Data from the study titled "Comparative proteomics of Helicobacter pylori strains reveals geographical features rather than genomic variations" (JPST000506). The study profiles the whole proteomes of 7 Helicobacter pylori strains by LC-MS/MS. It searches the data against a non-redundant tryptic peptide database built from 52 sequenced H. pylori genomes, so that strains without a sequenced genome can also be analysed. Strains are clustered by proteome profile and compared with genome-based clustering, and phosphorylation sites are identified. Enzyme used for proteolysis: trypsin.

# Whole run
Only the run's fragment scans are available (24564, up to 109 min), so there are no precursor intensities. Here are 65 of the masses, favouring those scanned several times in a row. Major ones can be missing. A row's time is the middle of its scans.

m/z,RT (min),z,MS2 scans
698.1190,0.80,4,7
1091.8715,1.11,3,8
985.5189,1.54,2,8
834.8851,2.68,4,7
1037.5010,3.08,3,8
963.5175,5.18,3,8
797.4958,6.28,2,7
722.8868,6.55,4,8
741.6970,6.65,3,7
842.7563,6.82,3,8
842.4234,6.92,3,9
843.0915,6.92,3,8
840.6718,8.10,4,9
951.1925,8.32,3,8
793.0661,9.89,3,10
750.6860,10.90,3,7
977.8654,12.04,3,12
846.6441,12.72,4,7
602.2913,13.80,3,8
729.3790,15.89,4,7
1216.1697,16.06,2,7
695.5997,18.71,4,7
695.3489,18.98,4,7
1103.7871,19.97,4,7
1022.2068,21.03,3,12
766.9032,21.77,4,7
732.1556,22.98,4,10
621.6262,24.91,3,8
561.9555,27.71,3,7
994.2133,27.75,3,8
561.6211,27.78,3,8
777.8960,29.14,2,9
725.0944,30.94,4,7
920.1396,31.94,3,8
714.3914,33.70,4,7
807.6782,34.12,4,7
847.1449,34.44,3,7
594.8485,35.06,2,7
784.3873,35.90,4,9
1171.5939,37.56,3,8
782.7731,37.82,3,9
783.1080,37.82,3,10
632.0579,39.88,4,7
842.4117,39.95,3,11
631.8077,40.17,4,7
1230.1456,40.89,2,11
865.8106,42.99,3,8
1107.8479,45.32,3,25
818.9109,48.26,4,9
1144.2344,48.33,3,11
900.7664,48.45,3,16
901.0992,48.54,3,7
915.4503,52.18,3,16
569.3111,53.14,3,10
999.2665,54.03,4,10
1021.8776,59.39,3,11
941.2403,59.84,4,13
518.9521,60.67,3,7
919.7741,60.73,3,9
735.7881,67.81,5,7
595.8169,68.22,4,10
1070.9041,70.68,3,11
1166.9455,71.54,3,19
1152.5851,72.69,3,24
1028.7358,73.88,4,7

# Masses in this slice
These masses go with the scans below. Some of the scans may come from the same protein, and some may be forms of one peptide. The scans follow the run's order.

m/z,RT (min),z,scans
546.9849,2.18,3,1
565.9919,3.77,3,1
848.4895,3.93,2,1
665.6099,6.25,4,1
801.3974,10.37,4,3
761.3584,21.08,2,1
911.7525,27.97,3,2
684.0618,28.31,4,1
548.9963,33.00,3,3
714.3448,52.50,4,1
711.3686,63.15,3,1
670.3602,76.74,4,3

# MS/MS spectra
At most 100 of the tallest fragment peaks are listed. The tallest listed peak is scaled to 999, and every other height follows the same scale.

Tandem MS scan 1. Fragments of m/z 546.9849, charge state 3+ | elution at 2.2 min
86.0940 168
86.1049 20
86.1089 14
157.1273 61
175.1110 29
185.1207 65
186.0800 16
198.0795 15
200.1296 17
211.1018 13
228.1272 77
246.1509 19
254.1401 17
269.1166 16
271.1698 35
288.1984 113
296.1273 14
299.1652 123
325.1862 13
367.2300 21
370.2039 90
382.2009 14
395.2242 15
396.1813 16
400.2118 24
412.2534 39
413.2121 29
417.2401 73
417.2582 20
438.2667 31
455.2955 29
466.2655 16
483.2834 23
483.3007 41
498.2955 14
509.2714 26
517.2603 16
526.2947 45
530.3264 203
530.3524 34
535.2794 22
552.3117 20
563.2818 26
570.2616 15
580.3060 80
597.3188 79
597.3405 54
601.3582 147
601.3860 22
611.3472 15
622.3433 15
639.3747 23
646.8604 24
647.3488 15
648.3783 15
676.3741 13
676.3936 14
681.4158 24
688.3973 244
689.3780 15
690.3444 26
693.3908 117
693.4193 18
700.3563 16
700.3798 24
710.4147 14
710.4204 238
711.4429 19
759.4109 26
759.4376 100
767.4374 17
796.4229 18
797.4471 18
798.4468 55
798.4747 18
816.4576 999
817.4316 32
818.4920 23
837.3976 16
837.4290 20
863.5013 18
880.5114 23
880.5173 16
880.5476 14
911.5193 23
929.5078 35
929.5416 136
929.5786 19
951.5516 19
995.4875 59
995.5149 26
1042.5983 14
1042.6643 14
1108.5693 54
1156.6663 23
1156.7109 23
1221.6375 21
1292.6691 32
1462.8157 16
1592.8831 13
Ion assignments: 288.1984 y2; 417.2401 y3; 530.3264 y4; 601.3582 y5; 688.3973 y6; 759.4376 y7; 816.4576 y8; 929.5416 y9; 1156.6663 y11; 370.2039 b4; 483.3007 b5; 597.3405 b6; 710.4204 b7; 880.5173 b9; 951.5516 b10; 400.2118 y3-NH3; 798.4468 y8-H2O; 911.5193 y9-H2O; 466.2655 b5-NH3; 580.3060 b6-NH3; 693.3908 b7-NH3; 863.5013 b9-NH3; 455.2955 a5; 412.2534 internal LNAL; 413.2121 internal NALN; 86.0940 L/I immonium
Ranking:
#1 ALNALNLLGASALELR, probability 50%
#2 ALNALNIIGASALELR, probability 50%
These differ only by I and L, which have the same mass.
Protein: a variant or close relative of Proline--tRNA ligase (proS, P56124)

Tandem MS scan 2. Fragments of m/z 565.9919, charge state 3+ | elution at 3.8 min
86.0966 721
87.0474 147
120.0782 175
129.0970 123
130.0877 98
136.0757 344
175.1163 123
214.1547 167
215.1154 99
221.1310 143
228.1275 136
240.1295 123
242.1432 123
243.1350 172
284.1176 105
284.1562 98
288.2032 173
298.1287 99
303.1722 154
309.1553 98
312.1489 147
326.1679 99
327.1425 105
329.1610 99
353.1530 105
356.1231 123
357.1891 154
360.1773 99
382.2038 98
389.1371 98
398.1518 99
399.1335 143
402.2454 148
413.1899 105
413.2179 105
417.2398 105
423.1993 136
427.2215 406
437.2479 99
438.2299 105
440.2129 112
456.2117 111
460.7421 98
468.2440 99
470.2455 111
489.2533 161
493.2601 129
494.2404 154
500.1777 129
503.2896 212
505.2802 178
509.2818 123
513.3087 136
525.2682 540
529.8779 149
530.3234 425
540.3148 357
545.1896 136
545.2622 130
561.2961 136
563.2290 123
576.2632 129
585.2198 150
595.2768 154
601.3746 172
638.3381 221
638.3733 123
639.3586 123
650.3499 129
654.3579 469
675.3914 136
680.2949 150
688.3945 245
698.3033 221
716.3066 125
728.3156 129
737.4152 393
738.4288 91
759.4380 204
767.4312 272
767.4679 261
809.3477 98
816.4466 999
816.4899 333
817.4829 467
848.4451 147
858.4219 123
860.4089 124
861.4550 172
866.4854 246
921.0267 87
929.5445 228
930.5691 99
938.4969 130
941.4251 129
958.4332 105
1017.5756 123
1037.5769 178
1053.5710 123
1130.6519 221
Ion assignments: 175.1163 y1; 288.2032 y2; 417.2398 y3; 530.3234 y4; 601.3746 y5; 688.3945 y6; 759.4380 y7; 816.4466 y8; 929.5445 y9; 427.2215 b4; 540.3148 b5; 654.3579 b6; 767.4312 b7; 513.3087 y4-NH3; 214.1547 a2; 86.0966 L/I immonium
Ranking:
#1 (cam)-ALNALNLLGASALELR, probability 35%
#2 (cam)-ALNALNIIGASALELR, probability 35%
These differ only by I and L, which have the same mass.
Protein: a variant or close relative of Proline--tRNA ligase (proS, P56124), if the peptide is right

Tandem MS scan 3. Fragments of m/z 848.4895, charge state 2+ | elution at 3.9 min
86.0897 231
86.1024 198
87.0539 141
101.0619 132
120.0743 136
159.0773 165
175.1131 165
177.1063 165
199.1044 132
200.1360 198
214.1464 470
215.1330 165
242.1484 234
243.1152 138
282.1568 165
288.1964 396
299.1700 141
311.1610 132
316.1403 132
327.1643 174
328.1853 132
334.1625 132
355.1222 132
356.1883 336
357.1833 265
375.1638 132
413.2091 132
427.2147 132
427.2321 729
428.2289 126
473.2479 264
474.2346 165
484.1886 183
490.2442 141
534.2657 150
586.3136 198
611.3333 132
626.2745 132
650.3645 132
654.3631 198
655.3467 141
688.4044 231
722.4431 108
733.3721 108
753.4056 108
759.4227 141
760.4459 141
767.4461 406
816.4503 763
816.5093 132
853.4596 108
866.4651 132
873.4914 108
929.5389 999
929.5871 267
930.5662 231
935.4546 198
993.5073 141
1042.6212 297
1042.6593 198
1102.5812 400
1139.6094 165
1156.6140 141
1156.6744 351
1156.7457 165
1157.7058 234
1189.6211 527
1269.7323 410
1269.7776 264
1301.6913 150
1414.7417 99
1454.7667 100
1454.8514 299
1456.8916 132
Ion assignments: 688.4044 y6; 759.4227 y7; 816.4503 y8; 929.5389 y9; 1042.6212 y10; 1156.6744 y11; 1269.7323 y12; 1454.8514 y14; 242.1484 b2; 356.1883 b3; 427.2321 b4; 654.3631 b6; 767.4461 b7; 299.1700 internal LNA; 87.0539 N immonium
Ranking:
#1 (cam)-ALNALNLLGASALELR, probability 35%
#2 (cam)-ALNALNIIGASALELR, probability 35%
These differ only by I and L, which have the same mass.
Protein: a variant or close relative of Proline--tRNA ligase (proS, P56124), if the peptide is right

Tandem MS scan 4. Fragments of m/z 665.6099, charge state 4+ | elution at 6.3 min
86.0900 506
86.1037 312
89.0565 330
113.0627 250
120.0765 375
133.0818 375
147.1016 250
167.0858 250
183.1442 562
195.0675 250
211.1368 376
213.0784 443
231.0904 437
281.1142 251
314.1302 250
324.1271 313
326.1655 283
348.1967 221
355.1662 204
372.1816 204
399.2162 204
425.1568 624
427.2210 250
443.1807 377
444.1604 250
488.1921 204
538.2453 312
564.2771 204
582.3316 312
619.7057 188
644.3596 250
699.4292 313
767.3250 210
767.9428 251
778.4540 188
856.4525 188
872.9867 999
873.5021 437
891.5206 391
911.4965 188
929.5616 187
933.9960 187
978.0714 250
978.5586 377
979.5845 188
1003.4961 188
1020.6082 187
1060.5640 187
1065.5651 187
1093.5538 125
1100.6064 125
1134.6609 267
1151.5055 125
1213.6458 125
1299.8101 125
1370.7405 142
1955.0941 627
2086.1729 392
Ion assignments: 778.4540 y7; 891.5206 y8; 1213.6458 y10; 767.9428 y13^2+; 872.9867 y15^2+; 582.3316 y15^3+; 1955.0941 y17; 978.0714 y17^2+; 2086.1729 y18; 1065.5651 b18^2+; 873.5021 y8-H2O; 443.1807 b4-H2O
Ranking:
#1 ETETLMPLPIHLAH(cam)QLTFALAQK, probability 20%
#2 ETETLMPLPIH(cam)LAHQLTFALAQK, probability 20%
These differ only in where the modification sits.
Protein: S-adenosylmethionine synthase (metK, P56460), if the peptide is right

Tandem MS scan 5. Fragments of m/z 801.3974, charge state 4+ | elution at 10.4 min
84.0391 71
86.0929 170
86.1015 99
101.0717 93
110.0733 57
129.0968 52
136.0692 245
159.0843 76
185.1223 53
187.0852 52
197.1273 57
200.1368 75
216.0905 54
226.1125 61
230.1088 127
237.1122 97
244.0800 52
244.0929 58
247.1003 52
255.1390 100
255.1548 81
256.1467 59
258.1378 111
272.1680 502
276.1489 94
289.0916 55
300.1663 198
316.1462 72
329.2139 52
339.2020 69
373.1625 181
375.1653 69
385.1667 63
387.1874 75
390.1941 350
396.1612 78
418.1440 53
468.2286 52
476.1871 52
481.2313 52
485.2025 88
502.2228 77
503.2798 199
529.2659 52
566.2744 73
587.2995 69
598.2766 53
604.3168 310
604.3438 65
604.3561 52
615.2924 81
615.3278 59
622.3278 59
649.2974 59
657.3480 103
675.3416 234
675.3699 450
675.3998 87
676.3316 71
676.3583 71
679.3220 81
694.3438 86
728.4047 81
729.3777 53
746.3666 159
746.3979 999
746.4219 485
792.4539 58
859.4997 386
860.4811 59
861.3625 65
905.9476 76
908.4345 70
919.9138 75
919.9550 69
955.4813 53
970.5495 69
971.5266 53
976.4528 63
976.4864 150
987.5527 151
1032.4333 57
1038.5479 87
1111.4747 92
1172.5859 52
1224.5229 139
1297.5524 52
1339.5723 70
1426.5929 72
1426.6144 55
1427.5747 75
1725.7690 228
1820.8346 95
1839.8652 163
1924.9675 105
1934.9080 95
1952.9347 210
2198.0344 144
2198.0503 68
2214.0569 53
Ion assignments: 276.1489 y2; 390.1941 y3; 503.2798 y4; 604.3168 y5; 675.3699 y6; 746.3979 y7; 859.4997 y8; 987.5527 y9; 300.1663 b2; 502.2228 b4; 1032.4333 b8; 1725.7690 b14; 919.9138 b15^2+; 976.4528 b16^2+; 258.1378 y2-H2O; 373.1625 y3-NH3; 187.0852 y3-NH3^2+; 587.2995 y5-NH3; 657.3480 y6-H2O; 728.4047 y7-H2O; 729.3777 y7-NH3; 1820.8346 b15-H2O; 1934.9080 b16-NH3; 2198.0344 b18-H2O; 272.1680 a2; 316.1462 internal LSD; 86.0929 L/I immonium; 110.0733 H immonium
Ranking:
#1 WLSDLC(cam)QEQGIEHEIIYTQIAATINEK, probability 80%
#2 WLSDLC(cam)KEQGIEHEIIYTQIAATINEK, probability 5%
More than one peptide fits the precursor and some of the fragments.
Protein: tRNA 2-thiocytidine(32) synthetase TtcA (F7218_05600, A0A0L0Q1R1), if the peptide is right

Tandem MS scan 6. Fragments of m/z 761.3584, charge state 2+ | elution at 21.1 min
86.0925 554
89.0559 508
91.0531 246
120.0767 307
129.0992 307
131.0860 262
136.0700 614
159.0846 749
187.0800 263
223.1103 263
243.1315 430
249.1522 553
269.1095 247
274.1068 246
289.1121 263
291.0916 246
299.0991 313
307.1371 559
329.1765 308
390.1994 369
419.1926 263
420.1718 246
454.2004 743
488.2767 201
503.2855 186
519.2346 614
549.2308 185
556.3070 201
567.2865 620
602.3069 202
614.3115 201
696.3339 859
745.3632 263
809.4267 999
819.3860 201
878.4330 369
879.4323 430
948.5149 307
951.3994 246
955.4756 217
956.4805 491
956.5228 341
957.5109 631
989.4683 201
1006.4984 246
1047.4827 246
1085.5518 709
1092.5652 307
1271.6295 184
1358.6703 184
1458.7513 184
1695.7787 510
Ion assignments: 567.2865 y4; 696.3339 y5; 809.4267 y6; 956.4805 y7; 1085.5518 y8; 1271.6295 y9; 1358.6703 y10; 223.1103 a2; 503.2855 internal FIEI
Ranking:
#1 YSWEFIEIFC(cam)K, probability 99%
Protein: Methyltransferase (BB432_03735, A0AAX0RIU9)

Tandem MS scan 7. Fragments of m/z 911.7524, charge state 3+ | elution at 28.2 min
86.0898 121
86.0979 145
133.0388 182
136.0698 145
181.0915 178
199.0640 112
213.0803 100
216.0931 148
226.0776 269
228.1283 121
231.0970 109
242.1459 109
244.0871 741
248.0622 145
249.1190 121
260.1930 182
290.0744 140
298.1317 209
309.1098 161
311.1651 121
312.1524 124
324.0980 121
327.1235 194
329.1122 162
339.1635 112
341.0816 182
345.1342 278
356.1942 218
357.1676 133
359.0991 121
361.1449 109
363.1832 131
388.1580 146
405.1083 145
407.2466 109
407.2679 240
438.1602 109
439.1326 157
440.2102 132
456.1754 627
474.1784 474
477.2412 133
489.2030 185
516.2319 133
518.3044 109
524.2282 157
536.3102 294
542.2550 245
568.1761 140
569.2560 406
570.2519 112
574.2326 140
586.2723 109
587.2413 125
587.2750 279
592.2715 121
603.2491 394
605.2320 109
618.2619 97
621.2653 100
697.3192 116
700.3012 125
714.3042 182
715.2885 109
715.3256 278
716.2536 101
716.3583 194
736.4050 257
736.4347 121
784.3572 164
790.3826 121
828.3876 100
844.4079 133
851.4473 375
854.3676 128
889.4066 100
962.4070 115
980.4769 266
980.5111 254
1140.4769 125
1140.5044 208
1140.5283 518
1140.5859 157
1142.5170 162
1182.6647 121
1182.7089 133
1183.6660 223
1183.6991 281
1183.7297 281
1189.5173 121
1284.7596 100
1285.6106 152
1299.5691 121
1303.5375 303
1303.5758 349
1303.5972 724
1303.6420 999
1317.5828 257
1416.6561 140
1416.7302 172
Ion assignments: 260.1930 y2; 407.2679 y3; 536.3102 y4; 736.4347 y6; 851.4473 y7; 980.4769 y8; 1140.5283 y9; 1303.5972 y10; 1416.6561 y11; 231.0970 b2; 345.1342 b3; 474.1784 b4; 587.2750 b5; 715.3256 b6; 962.4070 b8; 1189.5173 b10; 1317.5828 b11; 518.3044 y4-H2O; 327.1235 b3-H2O; 456.1754 b4-H2O; 569.2560 b5-H2O; 570.2519 b5-NH3; 697.3192 b6-H2O; 784.3572 b7-H2O; 1299.5691 b11-H2O; 356.1942 internal LNQ; 405.1083 internal C(cam)ED; 568.1761 internal YC(cam)ED; 86.0979 L/I immonium
Ranking:
#1 ETNEIQSC(cam)LNQIYC(cam)EDSLEFLK, probability 99%
Protein: Methyltransferase (BB432_03735, A0AAX0RIU9)

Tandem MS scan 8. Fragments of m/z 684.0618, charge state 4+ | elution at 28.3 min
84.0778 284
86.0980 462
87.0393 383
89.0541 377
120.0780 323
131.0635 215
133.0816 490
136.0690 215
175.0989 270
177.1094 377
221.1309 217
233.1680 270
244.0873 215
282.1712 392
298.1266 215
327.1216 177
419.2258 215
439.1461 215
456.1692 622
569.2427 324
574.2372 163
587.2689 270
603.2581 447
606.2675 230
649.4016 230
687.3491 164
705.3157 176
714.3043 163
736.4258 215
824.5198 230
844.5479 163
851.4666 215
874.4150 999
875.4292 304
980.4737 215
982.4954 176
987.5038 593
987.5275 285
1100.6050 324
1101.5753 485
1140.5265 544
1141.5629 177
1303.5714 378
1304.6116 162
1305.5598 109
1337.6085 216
The same neutral mass as scan 7, at another charge and at about the same time. Shared peaks include that scan's b5, y6, y7, y9 and y10.
Ion assignments: 649.4016 y5; 736.4258 y6; 851.4666 y7; 1140.5265 y9; 1303.5714 y10; 587.2689 b5; 456.1692 b4-H2O; 86.0980 L/I immonium; 120.0780 F immonium
Ranking:
#1 ETNEIQSC(cam)LNQIYC(cam)EDSLEFLK, probability 90%
Protein: Methyltransferase (BB432_03735, A0AAX0RIU9)

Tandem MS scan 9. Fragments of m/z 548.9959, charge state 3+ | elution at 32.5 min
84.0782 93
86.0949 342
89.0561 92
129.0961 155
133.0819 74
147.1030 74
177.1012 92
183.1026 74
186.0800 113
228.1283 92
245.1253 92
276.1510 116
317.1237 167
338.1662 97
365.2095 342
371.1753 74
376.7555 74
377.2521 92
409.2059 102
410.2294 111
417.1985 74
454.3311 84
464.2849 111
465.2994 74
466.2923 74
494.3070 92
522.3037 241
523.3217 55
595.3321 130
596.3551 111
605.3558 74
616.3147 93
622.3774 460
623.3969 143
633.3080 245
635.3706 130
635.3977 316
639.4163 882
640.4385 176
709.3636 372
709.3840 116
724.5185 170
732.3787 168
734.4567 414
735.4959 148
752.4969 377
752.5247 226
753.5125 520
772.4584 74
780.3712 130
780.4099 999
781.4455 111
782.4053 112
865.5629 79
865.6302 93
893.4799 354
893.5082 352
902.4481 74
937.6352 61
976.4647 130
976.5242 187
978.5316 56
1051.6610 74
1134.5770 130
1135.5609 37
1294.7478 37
Ion assignments: 464.2849 y4; 595.3321 y5; 709.3636 y6; 780.4099 y7; 893.4799 y8; 752.4969 b7; 376.7555 b7^2+; 317.1237 internal ANM; 86.0949 L/I immonium
Ranking:
#1 KLILANVLANMVFAK, probability 65%
Protein: Uncharacterized protein (B0X69_05470, A0A4Y4WVY6), if the peptide is right

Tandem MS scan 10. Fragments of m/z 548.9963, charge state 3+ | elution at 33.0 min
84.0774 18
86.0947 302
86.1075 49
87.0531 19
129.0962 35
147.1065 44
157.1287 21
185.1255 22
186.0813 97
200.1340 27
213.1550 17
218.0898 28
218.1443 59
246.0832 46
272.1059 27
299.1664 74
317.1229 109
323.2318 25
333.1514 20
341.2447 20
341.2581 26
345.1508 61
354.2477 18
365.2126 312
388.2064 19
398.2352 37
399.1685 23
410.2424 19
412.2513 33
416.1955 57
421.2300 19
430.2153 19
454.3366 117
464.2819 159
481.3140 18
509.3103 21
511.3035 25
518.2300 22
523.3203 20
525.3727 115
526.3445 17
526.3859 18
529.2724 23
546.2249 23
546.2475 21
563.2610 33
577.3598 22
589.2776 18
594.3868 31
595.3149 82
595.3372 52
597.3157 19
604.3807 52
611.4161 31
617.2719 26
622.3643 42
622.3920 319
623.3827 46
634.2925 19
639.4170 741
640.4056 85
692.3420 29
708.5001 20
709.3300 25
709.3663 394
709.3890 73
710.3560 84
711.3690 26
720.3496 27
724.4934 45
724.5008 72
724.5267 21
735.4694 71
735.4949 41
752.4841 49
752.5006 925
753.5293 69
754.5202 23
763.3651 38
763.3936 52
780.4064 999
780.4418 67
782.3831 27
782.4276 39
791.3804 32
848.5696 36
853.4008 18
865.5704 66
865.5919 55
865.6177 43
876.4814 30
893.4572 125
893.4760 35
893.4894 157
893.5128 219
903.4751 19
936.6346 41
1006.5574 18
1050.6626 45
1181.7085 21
Ion assignments: 365.2126 y3; 464.2819 y4; 595.3372 y5; 709.3663 y6; 780.4064 y7; 893.4894 y8; 752.5006 b7; 865.5919 b8; 936.6346 b9; 1050.6626 b10; 1181.7085 b11; 692.3420 y6-NH3; 763.3936 y7-NH3; 876.4814 y8-NH3; 735.4694 b7-NH3; 848.5696 b8-NH3; 412.2513 internal ILAN; 416.1955 internal ANMV; 86.0947 L/I immonium
Ranking:
#1 KLILANVLANMVFAK, probability 90%
Protein: Uncharacterized protein (B0X69_05470, A0A4Y4WVY6)

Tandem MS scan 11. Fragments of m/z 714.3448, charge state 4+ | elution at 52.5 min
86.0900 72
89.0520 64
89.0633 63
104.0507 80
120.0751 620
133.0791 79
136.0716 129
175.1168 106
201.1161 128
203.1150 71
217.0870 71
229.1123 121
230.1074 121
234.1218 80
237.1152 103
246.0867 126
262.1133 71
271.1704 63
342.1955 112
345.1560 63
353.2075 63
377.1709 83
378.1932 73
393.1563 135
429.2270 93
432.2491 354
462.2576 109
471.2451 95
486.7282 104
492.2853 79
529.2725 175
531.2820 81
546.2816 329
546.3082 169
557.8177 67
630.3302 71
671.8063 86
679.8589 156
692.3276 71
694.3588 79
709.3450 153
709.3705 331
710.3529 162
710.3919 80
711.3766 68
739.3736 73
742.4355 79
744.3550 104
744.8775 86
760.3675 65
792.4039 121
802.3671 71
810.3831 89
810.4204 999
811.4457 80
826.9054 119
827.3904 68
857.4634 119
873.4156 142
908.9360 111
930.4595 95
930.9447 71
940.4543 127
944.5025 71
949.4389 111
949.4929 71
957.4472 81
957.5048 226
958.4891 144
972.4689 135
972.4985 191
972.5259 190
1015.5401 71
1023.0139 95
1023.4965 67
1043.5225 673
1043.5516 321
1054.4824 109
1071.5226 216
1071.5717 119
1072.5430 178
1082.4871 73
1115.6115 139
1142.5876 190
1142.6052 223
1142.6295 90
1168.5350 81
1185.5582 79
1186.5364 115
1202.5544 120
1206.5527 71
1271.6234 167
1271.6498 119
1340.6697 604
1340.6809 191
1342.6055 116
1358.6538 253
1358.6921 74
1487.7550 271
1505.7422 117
Ion assignments: 175.1168 y1; 432.2491 y4; 546.3082 y5; 709.3705 y6; 810.4204 y7; 1071.5226 y9; 1202.5544 y10; 1342.6055 y23^2+; 492.2853 b5; 742.4355 b7; 857.4634 b8; 429.2270 b8^2+; 972.4985 b9; 1043.5225 b10; 1142.5876 b11; 1271.6498 b12; 1358.6538 b13; 1505.7422 b14; 826.9054 b15^2+; 949.4389 b17^2+; 827.3904 b22^3+; 529.2725 y5-NH3; 692.3276 y6-NH3; 792.4039 y7-H2O; 940.4543 y8-NH3; 1054.4824 y9-NH3; 1185.5582 y10-NH3; 1340.6697 b13-H2O; 1487.7550 b14-H2O; 744.3550 b14-H2O^2+; 393.1563 internal FMN; 104.0507 M immonium
Ranking:
#1 VAIAHHLDDAVESFFMNFTYNGSLR, probability 99%
Protein: tRNA 2-thiocytidine(32) synthetase TtcA (F7218_05600, A0A0L0Q1R1)

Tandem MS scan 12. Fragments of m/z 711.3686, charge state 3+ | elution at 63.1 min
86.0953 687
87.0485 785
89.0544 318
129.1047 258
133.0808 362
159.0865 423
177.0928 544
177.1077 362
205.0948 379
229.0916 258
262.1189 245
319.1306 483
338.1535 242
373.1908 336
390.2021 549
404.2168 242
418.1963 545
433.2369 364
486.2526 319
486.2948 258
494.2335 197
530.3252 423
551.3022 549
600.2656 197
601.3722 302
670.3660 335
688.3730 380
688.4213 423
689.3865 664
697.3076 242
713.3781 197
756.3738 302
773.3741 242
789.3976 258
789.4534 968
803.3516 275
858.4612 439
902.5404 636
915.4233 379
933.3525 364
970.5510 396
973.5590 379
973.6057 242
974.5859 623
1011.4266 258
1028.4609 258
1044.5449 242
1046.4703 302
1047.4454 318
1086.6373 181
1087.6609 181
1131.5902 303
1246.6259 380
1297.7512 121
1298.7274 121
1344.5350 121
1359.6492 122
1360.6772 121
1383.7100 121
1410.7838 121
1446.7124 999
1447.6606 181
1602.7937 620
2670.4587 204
Ion assignments: 530.3252 y4; 601.3722 y5; 789.4534 y7; 902.5404 y8; 973.5590 y9; 1086.6373 y10; 933.3525 b9; 1046.4703 b10; 1602.7937 b16; 1028.4609 b10-H2O; 86.0953 L/I immonium
Ranking:
#1 ASGWNESNSLIALTSALIER, probability 90%
Protein: Protease HtpX homolog (htpX, O25582)

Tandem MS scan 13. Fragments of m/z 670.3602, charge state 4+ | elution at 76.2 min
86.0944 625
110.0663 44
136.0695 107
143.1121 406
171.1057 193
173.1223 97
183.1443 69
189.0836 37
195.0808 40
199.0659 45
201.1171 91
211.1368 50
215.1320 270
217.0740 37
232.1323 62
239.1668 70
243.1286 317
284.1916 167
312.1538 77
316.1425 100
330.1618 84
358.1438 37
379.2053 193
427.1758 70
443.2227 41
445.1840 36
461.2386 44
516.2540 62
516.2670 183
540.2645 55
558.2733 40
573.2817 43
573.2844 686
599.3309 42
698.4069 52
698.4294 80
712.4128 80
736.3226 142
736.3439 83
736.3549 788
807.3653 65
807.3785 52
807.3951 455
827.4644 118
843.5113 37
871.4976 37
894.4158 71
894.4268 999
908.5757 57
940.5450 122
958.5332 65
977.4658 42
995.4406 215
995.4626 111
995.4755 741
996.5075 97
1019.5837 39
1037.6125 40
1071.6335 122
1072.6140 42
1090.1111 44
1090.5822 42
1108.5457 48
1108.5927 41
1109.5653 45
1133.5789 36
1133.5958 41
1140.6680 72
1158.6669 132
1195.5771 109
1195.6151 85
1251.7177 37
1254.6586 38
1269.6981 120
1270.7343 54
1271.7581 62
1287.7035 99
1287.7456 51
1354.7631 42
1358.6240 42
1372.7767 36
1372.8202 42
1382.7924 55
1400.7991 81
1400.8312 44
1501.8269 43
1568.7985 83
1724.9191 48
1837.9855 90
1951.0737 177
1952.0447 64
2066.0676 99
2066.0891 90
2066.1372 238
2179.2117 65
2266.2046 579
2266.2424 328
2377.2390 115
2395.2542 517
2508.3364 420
Ion assignments: 379.2053 y3; 516.2670 y4; 573.2844 y5; 736.3549 y6; 807.3951 y7; 894.4268 y8; 995.4755 y9; 1108.5457 y10; 1195.5771 y11; 1358.6240 y12; 1568.7985 y14; 1724.9191 y15; 1837.9855 y16; 1951.0737 y17; 2066.0891 y18; 2266.2046 y20; 1133.5958 y20^2+; 2395.2542 y21; 2508.3364 y22; 1254.6586 y22^2+; 284.1916 b3; 977.4658 y9-H2O; 2377.2390 y21-H2O; 461.2386 internal PIYS; 86.0944 L/I immonium
Ranking:
#1 GIIESLDLLRPIYSLTSAYGHFGR, probability 99%
Protein: S-adenosylmethionine synthase (metK, P56460)

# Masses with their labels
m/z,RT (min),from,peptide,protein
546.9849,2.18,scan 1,ALNALNLLGASALELR (I or L uncertain),a variant or close relative of proS
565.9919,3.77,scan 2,(cam)-ALNALNLLGASALELR (only a guess),"a variant or close relative of proS, if the peptide is right"
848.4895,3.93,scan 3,(cam)-ALNALNLLGASALELR (only a guess),"a variant or close relative of proS, if the peptide is right"
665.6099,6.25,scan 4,ETETLMPLPIHLAH(cam)QLTFALAQK (only a guess),"metK, if the peptide is right"
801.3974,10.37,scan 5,WLSDLC(cam)QEQGIEHEIIYTQIAATINEK (uncertain),"tRNA 2-thiocytidine(32) synthetase TtcA (A0A0L0Q1R1), if the peptide is right"
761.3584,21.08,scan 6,YSWEFIEIFC(cam)K,Methyltransferase (A0AAX0RIU9)
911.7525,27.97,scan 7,ETNEIQSC(cam)LNQIYC(cam)EDSLEFLK,Methyltransferase (A0AAX0RIU9)
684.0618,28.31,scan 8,ETNEIQSC(cam)LNQIYC(cam)EDSLEFLK,Methyltransferase (A0AAX0RIU9)
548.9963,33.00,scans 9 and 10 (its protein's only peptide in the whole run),KLILANVLANMVFAK,Uncharacterized protein (A0A4Y4WVY6) (rests on one peptide)
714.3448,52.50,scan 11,VAIAHHLDDAVESFFMNFTYNGSLR,tRNA 2-thiocytidine(32) synthetase TtcA (A0A0L0Q1R1)
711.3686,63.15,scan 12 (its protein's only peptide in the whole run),ASGWNESNSLIALTSALIER,htpX (rests on one peptide)
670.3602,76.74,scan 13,GIIESLDLLRPIYSLTSAYGHFGR,metK

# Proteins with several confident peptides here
- Scans 6, 7 and 8: 2 peptides of Methyltransferase (BB432_03735, A0AAX0RIU9). These scans cover residues 114-135 and 250-260 of its 372 residues.